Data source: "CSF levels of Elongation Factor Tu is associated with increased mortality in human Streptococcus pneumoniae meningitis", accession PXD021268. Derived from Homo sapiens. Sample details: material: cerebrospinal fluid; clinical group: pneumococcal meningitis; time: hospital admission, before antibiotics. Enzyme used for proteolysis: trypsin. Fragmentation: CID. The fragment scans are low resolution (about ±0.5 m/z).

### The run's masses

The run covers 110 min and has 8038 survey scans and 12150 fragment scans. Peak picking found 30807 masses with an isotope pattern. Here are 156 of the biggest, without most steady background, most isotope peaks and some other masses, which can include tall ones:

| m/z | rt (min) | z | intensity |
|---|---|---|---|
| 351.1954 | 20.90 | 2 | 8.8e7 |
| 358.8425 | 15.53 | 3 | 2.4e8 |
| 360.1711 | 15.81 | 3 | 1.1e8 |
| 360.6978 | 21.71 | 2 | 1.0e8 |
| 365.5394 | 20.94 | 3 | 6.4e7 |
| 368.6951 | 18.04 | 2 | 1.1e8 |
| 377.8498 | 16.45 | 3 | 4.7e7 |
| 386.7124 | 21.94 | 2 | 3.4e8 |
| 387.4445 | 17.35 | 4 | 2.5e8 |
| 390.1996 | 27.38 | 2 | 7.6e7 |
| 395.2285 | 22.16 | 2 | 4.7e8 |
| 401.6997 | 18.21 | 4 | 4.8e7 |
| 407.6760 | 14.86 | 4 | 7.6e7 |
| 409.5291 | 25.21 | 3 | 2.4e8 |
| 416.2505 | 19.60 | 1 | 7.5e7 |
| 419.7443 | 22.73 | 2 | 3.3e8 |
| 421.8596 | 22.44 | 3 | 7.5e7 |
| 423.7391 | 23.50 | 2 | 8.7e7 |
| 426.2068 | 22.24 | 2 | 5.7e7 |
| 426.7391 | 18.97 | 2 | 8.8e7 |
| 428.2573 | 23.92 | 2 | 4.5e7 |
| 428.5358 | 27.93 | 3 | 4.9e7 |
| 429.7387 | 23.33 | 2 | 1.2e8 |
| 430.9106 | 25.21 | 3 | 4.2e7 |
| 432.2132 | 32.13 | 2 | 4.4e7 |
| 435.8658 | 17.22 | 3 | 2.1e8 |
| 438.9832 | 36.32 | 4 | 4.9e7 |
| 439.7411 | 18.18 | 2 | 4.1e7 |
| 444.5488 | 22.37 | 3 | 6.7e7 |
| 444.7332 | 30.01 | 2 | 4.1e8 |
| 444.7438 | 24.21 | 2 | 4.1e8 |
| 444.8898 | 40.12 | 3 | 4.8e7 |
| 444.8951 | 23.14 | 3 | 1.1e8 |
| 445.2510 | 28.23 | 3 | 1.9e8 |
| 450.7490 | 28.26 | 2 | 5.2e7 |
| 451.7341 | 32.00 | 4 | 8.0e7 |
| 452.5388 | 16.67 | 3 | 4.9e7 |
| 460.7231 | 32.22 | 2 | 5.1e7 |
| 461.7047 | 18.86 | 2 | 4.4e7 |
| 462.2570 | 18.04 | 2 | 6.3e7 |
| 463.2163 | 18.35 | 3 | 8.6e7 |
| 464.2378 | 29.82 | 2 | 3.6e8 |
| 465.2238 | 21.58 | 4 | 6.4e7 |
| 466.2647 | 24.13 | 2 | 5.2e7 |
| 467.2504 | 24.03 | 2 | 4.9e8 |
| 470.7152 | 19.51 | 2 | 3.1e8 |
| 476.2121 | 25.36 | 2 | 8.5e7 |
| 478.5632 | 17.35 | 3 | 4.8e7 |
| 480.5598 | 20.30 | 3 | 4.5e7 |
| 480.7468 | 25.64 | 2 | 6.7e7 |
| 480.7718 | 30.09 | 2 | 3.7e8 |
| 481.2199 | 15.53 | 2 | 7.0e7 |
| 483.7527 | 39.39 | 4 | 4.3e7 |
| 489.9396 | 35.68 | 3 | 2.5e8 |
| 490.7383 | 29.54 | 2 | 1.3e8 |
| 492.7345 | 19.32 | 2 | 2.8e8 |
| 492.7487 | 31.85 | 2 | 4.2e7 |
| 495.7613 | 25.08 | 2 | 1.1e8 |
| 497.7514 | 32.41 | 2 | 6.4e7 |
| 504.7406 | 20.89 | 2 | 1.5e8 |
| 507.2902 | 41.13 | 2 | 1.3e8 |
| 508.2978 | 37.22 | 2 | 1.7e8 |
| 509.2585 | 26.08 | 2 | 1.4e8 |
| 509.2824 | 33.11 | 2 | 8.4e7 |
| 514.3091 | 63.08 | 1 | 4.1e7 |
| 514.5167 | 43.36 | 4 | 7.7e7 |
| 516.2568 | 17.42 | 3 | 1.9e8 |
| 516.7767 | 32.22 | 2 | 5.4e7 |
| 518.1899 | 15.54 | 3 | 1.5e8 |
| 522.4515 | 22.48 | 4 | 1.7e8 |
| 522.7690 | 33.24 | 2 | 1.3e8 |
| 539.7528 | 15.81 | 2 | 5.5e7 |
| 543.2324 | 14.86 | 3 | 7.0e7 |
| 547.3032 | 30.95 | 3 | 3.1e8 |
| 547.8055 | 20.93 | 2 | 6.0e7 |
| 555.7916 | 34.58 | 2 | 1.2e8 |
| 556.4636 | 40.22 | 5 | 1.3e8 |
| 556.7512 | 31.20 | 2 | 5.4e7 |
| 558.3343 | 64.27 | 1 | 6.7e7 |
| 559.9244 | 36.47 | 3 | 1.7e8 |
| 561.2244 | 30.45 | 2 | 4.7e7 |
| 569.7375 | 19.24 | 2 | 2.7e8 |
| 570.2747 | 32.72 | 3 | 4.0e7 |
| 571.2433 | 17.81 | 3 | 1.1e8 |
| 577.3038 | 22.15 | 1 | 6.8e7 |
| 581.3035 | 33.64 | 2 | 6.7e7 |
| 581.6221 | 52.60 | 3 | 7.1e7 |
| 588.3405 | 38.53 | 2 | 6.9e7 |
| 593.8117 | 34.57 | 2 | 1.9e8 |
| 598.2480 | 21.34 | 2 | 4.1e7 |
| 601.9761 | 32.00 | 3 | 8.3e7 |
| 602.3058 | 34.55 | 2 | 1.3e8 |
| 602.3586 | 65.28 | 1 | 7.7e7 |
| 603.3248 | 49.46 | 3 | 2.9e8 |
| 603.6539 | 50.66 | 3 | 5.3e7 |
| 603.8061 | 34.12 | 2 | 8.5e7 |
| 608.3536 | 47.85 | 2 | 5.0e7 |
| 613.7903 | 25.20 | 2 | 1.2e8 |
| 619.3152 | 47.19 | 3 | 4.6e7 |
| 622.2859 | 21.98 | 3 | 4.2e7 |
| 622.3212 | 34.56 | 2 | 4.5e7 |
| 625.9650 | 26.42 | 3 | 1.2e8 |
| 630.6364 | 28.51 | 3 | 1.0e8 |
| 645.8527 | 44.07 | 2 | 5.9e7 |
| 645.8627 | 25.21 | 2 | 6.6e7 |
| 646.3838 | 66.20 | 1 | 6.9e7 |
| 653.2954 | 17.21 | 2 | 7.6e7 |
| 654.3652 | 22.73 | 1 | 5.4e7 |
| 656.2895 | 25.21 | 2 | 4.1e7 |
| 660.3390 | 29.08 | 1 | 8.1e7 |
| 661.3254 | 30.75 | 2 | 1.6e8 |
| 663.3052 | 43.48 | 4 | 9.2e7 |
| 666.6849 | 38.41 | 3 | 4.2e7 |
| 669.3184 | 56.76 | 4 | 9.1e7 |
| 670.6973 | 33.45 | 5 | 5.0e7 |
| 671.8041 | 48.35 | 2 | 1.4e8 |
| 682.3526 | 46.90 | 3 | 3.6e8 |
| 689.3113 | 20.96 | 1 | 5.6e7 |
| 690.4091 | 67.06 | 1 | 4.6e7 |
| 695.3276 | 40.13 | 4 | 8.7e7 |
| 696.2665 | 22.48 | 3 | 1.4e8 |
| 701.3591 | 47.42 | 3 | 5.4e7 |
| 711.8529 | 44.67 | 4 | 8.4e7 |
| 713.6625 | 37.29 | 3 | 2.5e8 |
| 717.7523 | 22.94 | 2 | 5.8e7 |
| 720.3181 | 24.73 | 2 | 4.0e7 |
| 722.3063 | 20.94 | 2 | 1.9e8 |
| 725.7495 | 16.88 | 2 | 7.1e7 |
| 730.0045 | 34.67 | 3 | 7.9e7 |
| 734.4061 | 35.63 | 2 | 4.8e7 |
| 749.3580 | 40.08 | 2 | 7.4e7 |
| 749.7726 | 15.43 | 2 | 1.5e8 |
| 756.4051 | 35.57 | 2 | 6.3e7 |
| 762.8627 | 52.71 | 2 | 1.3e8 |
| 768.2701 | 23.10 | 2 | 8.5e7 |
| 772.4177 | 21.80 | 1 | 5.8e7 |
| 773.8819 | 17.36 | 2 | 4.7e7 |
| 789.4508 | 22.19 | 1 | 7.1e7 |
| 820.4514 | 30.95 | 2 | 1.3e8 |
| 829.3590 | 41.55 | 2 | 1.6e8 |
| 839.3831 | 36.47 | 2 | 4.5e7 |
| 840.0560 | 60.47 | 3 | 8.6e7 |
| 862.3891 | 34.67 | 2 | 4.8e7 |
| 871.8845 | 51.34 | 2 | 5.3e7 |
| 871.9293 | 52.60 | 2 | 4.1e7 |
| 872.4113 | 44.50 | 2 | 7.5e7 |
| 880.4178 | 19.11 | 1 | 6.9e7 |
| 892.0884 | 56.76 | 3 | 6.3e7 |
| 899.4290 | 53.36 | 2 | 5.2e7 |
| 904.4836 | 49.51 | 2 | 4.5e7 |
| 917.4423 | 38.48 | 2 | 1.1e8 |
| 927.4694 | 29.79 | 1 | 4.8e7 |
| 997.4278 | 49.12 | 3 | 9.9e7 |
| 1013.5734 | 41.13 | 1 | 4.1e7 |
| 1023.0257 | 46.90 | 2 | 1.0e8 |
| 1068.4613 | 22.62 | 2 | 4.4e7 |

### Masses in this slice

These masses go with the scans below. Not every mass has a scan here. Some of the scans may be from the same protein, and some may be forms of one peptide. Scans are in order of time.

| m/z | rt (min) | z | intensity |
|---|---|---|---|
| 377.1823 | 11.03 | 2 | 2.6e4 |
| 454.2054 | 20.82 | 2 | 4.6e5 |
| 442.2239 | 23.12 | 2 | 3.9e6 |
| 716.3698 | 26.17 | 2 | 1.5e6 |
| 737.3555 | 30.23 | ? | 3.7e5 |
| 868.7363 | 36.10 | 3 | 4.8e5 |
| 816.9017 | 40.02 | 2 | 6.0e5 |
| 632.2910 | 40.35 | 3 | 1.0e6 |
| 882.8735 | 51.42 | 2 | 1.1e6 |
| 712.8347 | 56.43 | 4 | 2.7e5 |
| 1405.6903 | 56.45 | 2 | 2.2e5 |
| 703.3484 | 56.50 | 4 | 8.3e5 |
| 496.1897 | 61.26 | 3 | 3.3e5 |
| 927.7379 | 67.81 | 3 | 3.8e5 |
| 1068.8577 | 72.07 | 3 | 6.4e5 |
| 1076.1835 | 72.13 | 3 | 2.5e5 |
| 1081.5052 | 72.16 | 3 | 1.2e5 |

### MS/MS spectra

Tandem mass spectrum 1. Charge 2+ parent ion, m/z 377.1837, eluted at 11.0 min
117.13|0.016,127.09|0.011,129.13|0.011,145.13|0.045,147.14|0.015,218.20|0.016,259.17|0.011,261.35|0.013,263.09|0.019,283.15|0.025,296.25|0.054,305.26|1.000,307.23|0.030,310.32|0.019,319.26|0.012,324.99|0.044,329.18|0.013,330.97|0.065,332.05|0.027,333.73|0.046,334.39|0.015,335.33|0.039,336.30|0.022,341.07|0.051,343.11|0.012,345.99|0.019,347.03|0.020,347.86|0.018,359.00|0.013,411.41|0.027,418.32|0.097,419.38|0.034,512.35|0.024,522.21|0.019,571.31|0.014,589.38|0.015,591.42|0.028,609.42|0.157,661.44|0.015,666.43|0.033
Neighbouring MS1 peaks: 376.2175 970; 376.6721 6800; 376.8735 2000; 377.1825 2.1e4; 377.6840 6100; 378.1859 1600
Identified fragments:
mz,ion
305.26,y5 2+
609.42,y5
296.25,y5-H2O 2+
333.73,y6 2+
145.13,b2
666.43,y6
591.42,y5-H2O
411.41,y3
512.35,y4
Match: SGPTTYK (confidence 99%)
From: Immunoglobulin heavy constant mu (IGHM, P01871) (or a close relative)

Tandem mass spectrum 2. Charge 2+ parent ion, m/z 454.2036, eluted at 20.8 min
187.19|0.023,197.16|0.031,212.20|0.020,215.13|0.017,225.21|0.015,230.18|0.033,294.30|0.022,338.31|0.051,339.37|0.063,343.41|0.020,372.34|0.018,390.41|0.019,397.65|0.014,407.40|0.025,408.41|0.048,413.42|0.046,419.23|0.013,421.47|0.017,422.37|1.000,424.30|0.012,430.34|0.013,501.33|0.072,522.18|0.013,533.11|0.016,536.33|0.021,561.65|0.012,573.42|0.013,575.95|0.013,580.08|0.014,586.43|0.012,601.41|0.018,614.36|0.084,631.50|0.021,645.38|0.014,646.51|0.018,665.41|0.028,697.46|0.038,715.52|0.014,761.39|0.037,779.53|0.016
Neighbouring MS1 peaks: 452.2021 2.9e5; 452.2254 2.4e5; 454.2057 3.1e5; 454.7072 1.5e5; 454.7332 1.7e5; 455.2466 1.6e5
Identified fragments:
mz,ion
614.36,b5
501.33,b4
761.39,b6
407.40,y3
294.30,y2
536.33,y4
Match: ENQELM[+15.9949]K (confidence 90%)
From: Nestin (NES, P48681)

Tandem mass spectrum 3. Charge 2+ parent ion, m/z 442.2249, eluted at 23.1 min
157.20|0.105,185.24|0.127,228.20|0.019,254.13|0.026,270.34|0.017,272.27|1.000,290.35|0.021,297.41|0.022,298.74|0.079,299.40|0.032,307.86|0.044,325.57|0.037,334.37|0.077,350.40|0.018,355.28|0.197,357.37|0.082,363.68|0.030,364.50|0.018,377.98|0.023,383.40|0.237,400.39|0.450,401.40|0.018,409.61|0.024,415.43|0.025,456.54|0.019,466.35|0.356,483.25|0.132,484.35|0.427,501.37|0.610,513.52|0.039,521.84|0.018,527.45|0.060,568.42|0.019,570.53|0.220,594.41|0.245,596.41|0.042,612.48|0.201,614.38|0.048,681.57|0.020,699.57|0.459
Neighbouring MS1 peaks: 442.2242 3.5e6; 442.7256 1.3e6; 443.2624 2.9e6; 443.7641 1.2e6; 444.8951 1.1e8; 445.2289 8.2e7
Identified fragments:
mz,ion
400.39,y3
484.35,b4
466.35,b4-H2O
355.28,y6-H2O 2+
614.38,y5
307.86,y5 2+
596.41,y5-H2O
513.52,y4
401.40,y3 iso1
Match: RLTLDHE (confidence 55%)
From: U3 small nucleolar ribonucleoprotein protein MPP10 (MPHOSPH10, O00566), if the peptide is right

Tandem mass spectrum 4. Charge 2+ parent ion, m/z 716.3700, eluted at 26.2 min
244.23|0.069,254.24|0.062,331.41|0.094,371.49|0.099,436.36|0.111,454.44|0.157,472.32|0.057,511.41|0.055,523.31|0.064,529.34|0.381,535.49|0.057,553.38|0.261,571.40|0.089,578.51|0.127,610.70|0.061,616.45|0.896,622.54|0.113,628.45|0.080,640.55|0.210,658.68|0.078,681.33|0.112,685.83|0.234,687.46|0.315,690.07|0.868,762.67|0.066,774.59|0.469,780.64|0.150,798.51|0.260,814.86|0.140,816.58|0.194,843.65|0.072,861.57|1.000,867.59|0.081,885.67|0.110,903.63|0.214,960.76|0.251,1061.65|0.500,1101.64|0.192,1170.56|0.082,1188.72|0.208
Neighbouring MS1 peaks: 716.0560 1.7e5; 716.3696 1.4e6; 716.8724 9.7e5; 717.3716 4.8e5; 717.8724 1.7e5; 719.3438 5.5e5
Identified fragments:
mz,ion
616.45,y6
1061.65,b10
774.59,y8
687.46,y7
798.51,b7-H2O
640.55,b5-H2O
816.58,b7
371.49,y3
658.68,b5
254.24,y2-H2O
Match: LQM[+15.9949]RISAASSVPR (confidence 30%)
From: Endophilin-A3 (SH3GL3, Q99963), if the peptide is right

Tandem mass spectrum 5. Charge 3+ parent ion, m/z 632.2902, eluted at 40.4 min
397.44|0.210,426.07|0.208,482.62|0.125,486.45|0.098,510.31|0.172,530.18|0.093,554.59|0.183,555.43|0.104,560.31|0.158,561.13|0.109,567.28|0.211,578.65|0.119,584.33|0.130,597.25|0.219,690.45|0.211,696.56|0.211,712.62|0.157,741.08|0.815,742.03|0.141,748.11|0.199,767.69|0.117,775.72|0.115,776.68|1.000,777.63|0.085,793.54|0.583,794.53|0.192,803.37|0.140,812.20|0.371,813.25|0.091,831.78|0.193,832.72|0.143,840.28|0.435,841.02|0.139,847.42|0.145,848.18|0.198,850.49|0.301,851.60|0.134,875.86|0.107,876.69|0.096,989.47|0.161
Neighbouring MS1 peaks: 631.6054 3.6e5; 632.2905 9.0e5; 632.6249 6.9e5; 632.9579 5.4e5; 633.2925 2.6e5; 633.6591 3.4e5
Identified fragments:
mz,ion
776.68,y12 2+
741.08,y11 2+
793.54,y6
840.28,y13 2+
597.25,y9 2+
690.45,y10 2+
397.44,y6 2+
794.53,y6 iso1
510.31,y4
989.47,b9
803.37,b8
Match: SGAQATWTE[+57.0215]LPWPHEK (confidence 40%); SGAQATWTELPWPH[+57.0215]EK (confidence 15%); SGAQATWTELPWPHE[+57.0215]K (confidence 5%); [+57.0215]-SGAQATWTELPWPHEK (confidence 5%)
The doubt is over which residue is modified.
From: Hemopexin (HPX, P02790), if the peptide is right

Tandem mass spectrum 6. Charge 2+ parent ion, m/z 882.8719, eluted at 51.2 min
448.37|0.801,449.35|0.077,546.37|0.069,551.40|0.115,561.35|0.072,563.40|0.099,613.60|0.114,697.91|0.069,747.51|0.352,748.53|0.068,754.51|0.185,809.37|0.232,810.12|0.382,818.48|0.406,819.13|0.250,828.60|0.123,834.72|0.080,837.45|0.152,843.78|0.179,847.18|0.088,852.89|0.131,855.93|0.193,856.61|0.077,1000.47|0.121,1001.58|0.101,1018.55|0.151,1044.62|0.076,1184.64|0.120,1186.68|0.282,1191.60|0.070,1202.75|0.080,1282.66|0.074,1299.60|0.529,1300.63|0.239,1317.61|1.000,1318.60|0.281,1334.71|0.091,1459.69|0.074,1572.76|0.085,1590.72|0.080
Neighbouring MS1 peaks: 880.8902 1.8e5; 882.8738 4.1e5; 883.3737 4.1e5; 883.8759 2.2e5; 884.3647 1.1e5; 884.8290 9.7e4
Identified fragments: -
Match: no reliable match

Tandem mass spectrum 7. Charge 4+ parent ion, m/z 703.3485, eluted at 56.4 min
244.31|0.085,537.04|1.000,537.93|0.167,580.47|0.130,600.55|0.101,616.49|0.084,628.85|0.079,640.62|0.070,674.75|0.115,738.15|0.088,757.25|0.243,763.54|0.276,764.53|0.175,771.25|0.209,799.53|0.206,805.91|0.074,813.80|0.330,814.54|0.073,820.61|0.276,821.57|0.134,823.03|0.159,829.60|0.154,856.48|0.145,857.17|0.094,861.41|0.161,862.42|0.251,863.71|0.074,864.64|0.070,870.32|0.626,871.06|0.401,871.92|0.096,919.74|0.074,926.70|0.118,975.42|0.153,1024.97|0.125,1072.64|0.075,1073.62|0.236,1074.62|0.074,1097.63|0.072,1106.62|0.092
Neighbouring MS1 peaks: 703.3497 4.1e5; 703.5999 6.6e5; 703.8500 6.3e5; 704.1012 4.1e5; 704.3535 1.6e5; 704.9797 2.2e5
Identified fragments:
mz,ion
537.04,y9 2+
870.32,b15 2+
813.80,b14 2+
763.54,y6
862.42,y7
757.25,b13 2+ or b7-H2O
764.53,y6 iso1
861.41,b15-NH3 2+ or b15-H2O 2+
975.42,y8 or b17 2+
1024.97,b18 2+
600.55,y5
244.31,y2 or y4 2+
1072.64,y9
Match: VVSMDENFHPLNELIPLVYIQDPK (confidence 90%)
From: Alpha-2-macroglobulin (A2M, P01023)

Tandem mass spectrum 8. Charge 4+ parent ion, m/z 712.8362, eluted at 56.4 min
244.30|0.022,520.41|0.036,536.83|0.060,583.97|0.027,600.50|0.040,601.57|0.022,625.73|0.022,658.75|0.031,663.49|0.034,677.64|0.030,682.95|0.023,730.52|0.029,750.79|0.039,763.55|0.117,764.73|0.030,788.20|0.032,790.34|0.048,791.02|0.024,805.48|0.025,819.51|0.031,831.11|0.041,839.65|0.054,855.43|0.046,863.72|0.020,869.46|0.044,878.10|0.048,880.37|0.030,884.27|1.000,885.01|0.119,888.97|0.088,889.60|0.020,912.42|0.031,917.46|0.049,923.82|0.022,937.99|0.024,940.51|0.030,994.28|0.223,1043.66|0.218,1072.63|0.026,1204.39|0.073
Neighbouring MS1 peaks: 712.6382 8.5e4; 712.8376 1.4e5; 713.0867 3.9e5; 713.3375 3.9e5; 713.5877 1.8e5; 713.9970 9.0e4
Identified fragments: -
Match: unidentified

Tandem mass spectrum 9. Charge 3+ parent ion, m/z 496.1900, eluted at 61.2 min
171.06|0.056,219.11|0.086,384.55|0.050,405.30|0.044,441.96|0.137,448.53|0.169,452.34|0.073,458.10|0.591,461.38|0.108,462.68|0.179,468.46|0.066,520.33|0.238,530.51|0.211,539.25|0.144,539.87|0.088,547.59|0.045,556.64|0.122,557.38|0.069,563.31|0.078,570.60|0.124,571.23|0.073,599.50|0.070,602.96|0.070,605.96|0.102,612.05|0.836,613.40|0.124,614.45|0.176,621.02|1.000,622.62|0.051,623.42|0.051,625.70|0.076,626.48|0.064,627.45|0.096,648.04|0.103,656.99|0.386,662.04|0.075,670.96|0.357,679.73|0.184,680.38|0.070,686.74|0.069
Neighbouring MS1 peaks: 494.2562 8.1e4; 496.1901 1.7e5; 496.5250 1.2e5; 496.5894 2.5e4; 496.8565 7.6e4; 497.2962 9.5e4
Identified fragments:
mz,ion
621.02,y10 2+
670.96,b11 2+
520.33,b8 2+
462.68,b7 2+
614.45,b10 2+
539.25,y9 2+
219.11,a2
563.31,y5
Match: DMYSFLEDMGLK + a calcium ion in place of two protons (+37.947 Da) (site open) (confidence 40%)
From: Alpha-2-macroglobulin (A2M, P01023), if the peptide is right

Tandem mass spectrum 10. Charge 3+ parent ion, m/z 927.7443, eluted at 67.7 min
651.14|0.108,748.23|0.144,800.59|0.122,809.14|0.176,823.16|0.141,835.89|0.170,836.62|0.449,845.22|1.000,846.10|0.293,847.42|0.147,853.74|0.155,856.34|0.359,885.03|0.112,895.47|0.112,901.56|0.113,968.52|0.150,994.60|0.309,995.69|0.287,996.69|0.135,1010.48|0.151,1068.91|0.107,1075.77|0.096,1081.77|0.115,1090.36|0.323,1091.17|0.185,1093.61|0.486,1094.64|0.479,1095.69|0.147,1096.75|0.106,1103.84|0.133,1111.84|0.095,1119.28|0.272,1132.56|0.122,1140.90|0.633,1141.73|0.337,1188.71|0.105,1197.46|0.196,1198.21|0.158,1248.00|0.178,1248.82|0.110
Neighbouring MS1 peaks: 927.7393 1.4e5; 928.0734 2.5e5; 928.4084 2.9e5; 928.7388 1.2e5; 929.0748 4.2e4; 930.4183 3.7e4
Identified fragments:
mz,ion
845.22,b16 2+
1140.90,y19 2+
1093.61,y8
1090.36,y18 2+
994.60,y7
1197.46,y20 2+
1248.00,y21 2+
835.89,b16-H2O 2+
853.74,y14 2+
1010.48,y17 2+
847.42,y6
748.23,y5
Match: ESATITC[+57.0215]LVTGFSPADVFVQWMQR, carrying a potassium ion in place of a proton (+37.956 Da) at an undetermined site (confidence 40%)
From: Immunoglobulin heavy constant mu (IGHM, P01871) (or a close relative), if the peptide is right

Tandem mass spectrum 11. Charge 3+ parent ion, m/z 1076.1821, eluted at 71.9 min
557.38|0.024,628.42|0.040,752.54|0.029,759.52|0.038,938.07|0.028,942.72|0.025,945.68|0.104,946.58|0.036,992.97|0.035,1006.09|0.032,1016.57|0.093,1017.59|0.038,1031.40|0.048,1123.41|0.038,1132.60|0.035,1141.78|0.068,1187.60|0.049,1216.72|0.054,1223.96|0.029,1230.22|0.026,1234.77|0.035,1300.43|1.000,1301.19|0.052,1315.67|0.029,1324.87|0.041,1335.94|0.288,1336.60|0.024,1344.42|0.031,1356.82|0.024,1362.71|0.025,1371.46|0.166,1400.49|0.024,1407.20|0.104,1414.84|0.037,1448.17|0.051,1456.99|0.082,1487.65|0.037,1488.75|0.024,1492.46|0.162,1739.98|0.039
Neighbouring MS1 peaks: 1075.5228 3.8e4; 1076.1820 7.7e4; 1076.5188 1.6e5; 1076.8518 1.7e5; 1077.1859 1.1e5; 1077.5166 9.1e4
Identified fragments: -
Match: unknown

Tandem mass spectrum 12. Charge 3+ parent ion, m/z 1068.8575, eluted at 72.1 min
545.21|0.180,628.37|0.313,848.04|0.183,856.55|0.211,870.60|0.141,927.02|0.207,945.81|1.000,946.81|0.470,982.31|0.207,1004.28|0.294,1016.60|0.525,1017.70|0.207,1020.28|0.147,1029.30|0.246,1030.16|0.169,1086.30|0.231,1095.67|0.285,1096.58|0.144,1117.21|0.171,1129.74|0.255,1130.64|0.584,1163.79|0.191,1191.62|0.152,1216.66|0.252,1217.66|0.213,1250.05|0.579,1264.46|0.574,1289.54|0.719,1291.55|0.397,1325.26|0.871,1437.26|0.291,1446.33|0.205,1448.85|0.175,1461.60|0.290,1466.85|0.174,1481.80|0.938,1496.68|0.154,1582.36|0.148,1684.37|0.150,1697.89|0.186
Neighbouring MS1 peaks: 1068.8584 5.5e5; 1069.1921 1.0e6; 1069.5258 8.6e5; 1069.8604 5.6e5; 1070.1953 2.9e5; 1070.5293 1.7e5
Identified fragments:
mz,ion
945.81,b19 2+
1289.54,y24 2+
1130.64,b23 2+
1016.60,y9
628.37,b7
1095.67,b11
1129.74,y10
1216.66,y11
1086.30,b22-H2O 2+
1217.66,y11 iso1
927.02,y17 2+
982.31,b10
1017.70,y9 iso1
1020.28,y19 2+
1096.58,b11 iso1
870.60,y16 2+
Match: ADEVAAAPEQIAADIPEVVVSLAWDESLAPK (confidence 90%)
From: Neutrophil defensin 3 (DEFA3, P59666) (or a close relative)

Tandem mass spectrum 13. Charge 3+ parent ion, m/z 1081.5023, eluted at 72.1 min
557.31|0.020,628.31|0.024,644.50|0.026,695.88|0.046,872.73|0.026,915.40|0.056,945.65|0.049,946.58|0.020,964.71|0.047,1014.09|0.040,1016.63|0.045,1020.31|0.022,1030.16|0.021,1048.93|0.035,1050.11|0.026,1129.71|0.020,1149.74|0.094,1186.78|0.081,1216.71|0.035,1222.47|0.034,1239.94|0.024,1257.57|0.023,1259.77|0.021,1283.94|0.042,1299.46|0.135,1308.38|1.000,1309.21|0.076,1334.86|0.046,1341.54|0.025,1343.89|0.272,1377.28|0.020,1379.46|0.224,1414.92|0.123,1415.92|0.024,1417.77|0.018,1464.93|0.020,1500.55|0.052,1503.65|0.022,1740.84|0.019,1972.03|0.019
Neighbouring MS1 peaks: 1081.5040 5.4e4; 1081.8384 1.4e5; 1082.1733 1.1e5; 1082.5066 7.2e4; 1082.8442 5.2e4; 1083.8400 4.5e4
Identified fragments:
mz,ion
1308.38,y24 2+
1343.89,y25 2+
1379.46,y26 2+
1299.46,y24-H2O 2+
1414.92,y13 or y27 2+
1149.74,b23 2+
1186.78,b12-H2O
1500.55,b29 2+
945.65,y8
964.71,b19 2+
695.88,b14 2+
1334.86,y25-H2O 2+
1016.63,y9
1014.09,b20 2+
1216.71,y11
644.50,y6
628.31,b7
1257.57,b13-H2O
1503.65,b15
1020.31,y19 2+
1259.77,y23 2+
1129.71,y10
946.58,y8 iso1
557.31,b6
Match: ADEVAAAPEQIAADIPEVVVSLAWDESLAPK, carrying a calcium ion in place of two protons (+37.947 Da) at an undetermined site (confidence 40%)
From: Neutrophil defensin 3 (DEFA3, P59666) (or a close relative), if the peptide is right

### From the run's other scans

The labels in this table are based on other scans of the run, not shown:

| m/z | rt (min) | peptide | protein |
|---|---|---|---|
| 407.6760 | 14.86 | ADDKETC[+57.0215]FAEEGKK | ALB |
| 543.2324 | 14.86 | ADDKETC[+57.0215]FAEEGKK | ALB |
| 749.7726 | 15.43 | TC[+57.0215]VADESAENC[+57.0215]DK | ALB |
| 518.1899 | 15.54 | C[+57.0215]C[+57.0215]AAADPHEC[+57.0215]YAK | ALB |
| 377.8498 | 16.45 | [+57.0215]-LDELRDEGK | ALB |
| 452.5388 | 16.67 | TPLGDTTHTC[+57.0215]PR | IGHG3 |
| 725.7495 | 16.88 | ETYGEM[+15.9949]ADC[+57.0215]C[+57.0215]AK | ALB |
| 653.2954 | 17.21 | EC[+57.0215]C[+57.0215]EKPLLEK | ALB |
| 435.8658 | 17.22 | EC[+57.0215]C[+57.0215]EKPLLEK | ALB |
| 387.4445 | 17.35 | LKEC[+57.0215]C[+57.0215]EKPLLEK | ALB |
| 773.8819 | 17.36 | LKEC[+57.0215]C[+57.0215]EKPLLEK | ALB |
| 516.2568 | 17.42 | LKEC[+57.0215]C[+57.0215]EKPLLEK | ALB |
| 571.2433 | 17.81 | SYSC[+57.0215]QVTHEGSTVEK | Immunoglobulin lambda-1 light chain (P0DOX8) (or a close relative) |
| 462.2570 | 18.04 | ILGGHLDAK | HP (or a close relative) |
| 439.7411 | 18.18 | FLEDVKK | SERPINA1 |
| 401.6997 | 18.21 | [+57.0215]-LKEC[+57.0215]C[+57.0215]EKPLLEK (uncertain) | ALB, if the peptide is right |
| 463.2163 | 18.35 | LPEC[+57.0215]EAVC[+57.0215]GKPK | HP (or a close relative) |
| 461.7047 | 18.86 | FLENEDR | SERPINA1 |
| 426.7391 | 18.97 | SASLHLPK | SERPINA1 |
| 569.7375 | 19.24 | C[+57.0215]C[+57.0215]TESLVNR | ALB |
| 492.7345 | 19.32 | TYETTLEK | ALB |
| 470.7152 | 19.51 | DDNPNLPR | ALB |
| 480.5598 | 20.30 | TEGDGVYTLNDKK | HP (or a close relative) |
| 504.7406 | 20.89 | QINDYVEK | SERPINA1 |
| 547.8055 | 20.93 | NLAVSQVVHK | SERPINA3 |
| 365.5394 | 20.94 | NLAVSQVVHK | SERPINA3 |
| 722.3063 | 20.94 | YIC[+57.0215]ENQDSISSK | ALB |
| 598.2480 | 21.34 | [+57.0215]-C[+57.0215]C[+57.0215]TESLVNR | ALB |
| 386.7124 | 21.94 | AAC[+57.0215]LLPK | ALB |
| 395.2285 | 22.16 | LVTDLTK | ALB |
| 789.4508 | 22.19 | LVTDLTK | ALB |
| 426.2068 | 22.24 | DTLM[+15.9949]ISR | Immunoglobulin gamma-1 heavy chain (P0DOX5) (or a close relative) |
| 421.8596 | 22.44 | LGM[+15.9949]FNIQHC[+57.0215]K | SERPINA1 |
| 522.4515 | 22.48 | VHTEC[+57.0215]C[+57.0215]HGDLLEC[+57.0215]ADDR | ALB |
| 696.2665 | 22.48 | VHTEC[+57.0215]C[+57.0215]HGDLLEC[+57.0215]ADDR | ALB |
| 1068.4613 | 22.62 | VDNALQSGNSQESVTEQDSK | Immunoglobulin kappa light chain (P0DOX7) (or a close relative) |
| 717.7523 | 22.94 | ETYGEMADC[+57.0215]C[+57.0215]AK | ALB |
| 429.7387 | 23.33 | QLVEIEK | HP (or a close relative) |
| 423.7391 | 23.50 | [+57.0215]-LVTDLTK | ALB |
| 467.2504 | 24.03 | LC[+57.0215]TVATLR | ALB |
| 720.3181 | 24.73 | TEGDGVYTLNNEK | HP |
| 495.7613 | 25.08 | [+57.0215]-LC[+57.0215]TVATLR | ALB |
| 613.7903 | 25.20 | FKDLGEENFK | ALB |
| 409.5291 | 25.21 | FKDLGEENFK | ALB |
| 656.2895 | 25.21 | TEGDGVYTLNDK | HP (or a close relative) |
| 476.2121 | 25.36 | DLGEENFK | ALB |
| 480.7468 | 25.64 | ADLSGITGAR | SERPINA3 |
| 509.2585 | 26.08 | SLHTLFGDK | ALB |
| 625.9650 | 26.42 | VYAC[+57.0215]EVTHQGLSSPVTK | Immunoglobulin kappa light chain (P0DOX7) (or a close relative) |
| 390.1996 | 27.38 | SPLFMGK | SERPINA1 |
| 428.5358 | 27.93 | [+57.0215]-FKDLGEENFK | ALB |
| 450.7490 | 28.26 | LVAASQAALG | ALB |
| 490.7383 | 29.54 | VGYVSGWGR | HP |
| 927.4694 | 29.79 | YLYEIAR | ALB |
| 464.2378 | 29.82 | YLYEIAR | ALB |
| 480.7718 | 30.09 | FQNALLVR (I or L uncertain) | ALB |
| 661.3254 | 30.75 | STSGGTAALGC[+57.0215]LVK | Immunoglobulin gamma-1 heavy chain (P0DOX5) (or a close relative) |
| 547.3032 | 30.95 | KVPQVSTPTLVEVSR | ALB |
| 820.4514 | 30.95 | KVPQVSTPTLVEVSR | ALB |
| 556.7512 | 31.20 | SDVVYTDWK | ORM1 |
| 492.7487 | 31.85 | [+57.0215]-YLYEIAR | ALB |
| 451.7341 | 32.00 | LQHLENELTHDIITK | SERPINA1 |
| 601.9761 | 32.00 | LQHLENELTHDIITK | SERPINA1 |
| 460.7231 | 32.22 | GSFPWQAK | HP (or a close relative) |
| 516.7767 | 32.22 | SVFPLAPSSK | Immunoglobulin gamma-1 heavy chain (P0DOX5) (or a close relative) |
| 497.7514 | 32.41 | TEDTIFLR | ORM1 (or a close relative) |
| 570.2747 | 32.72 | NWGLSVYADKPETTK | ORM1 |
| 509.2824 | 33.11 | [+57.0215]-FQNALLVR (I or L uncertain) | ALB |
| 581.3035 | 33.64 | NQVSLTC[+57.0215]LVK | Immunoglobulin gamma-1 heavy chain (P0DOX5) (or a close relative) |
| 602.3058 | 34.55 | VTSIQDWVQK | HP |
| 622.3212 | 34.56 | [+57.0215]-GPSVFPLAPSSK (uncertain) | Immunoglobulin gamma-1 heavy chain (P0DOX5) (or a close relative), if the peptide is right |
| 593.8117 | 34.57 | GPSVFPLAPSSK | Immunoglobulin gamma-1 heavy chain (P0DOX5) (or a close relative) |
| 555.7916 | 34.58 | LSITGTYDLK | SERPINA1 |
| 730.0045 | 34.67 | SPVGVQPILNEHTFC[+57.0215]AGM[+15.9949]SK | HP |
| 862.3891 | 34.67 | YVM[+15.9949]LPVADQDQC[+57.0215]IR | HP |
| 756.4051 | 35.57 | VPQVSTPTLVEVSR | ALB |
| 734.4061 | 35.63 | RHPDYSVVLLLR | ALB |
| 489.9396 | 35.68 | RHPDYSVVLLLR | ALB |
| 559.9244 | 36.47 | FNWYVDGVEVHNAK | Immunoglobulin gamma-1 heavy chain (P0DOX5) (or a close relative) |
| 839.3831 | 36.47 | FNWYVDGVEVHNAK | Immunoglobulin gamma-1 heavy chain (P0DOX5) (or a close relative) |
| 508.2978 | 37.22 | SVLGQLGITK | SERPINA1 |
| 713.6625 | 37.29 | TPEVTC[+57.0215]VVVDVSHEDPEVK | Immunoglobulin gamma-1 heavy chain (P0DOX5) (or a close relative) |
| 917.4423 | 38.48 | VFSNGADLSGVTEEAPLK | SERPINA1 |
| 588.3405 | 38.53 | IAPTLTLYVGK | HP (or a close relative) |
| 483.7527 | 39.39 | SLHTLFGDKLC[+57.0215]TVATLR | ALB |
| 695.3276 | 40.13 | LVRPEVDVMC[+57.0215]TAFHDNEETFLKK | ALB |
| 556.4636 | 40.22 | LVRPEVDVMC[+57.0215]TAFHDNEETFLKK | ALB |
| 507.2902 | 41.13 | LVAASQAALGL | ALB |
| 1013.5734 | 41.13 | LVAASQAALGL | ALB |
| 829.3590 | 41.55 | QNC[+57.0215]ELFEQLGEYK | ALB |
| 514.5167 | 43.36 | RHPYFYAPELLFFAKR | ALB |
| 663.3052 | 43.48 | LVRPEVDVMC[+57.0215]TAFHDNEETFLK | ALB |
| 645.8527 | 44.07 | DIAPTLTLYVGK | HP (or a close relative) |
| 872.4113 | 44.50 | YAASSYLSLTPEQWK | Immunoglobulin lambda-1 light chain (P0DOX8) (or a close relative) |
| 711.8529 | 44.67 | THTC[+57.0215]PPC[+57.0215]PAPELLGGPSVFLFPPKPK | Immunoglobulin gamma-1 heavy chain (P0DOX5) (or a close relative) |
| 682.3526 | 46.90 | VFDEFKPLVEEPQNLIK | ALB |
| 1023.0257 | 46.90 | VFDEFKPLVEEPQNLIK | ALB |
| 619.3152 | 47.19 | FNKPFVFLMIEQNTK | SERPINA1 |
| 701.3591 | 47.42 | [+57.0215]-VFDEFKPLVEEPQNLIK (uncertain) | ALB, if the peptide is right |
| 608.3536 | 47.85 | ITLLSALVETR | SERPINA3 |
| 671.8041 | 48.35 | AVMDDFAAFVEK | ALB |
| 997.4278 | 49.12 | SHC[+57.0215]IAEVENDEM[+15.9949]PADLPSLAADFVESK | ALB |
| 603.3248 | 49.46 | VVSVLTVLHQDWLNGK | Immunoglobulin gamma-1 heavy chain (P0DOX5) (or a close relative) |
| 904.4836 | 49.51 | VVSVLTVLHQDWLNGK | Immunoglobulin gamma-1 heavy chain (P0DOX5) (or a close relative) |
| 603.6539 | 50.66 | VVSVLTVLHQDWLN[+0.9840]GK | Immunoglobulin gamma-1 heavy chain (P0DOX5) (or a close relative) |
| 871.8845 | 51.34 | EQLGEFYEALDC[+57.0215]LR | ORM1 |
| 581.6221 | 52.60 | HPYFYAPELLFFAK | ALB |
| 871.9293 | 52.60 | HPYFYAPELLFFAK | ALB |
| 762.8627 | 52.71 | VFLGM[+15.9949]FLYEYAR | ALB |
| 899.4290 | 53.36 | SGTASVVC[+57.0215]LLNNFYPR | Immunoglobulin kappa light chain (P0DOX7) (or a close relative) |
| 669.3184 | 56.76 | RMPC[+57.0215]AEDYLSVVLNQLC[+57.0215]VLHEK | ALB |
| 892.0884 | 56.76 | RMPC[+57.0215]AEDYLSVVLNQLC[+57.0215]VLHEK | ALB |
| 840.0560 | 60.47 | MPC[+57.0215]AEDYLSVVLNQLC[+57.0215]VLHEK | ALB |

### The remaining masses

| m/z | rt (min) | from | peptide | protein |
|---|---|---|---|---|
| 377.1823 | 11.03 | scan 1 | SGPTTYK | IGHM (or a close relative) |
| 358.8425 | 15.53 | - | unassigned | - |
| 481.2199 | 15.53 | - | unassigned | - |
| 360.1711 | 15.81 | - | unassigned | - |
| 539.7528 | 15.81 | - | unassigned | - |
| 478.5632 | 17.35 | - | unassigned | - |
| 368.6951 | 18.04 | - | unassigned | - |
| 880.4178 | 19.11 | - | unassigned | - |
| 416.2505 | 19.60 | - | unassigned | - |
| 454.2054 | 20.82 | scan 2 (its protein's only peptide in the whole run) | ENQELM[+15.9949]K | NES (rests on one peptide) |
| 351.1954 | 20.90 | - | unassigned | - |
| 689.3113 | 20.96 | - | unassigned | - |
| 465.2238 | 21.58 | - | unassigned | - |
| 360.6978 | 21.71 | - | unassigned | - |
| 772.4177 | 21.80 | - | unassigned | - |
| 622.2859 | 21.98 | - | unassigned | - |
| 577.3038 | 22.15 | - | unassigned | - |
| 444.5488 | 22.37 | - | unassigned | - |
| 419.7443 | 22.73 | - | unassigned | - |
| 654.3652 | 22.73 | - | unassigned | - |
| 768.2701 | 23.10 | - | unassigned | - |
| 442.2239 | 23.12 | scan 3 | RLTLDHE (uncertain) | MPHOSPH10, if the peptide is right |
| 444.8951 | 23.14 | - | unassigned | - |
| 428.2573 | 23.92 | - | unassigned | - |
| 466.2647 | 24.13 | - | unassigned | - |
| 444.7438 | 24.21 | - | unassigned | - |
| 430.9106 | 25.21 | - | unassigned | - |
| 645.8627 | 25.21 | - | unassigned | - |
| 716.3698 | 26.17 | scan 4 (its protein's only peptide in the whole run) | LQM[+15.9949]RISAASSVPR (only a guess) | SH3GL3, if the peptide is right (rests on one peptide) |
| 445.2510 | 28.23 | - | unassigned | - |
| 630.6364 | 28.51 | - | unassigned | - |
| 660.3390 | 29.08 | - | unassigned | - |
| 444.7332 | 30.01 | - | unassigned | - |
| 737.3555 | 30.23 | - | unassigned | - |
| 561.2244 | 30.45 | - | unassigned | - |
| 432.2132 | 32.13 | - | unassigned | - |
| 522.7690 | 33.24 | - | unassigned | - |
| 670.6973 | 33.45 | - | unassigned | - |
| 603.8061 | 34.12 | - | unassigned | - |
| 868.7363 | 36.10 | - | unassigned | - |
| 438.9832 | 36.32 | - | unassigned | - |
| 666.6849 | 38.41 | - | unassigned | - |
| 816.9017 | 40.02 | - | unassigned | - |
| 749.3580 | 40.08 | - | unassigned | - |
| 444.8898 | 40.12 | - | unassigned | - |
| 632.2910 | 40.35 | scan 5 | SGAQATWTE[+57.0215]LPWPHEK (only a guess) | HPX, if the peptide is right |
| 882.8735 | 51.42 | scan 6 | unassigned | - |
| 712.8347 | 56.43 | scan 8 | unassigned | - |
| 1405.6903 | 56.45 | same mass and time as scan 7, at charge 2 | VVSMDENFHPLNELIPLVYIQDPK | A2M |
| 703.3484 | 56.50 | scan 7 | VVSMDENFHPLNELIPLVYIQDPK | A2M |
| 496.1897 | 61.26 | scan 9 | DMYSFLEDMGLK with a calcium ion in place of two protons (+37.947 Da); the site is not settled (only a guess) | A2M, if the peptide is right |
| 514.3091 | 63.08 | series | probably an ethoxylated polymer, one of a series 44.026 Da apart in neutral mass | - |
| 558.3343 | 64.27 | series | probably an ethoxylated polymer, one of a series 44.026 Da apart in neutral mass | - |
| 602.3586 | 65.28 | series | probably an ethoxylated polymer, one of a series 44.026 Da apart in neutral mass | - |
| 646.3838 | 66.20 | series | probably an ethoxylated polymer, one of a series 44.026 Da apart in neutral mass | - |
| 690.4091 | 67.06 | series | probably an ethoxylated polymer, one of a series 44.026 Da apart in neutral mass | - |
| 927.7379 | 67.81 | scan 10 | ESATITC[+57.0215]LVTGFSPADVFVQWMQR, carrying a potassium ion in place of a proton (+37.956 Da) at an undetermined site (only a guess) | IGHM (or a close relative), if the peptide is right |
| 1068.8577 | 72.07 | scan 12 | ADEVAAAPEQIAADIPEVVVSLAWDESLAPK | DEFA3 (or a close relative) |
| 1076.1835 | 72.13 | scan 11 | unassigned | - |
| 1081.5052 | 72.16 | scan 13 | ADEVAAAPEQIAADIPEVVVSLAWDESLAPK + a calcium ion in place of two protons (+37.947 Da) (site open) (only a guess) | DEFA3 (or a close relative), if the peptide is right |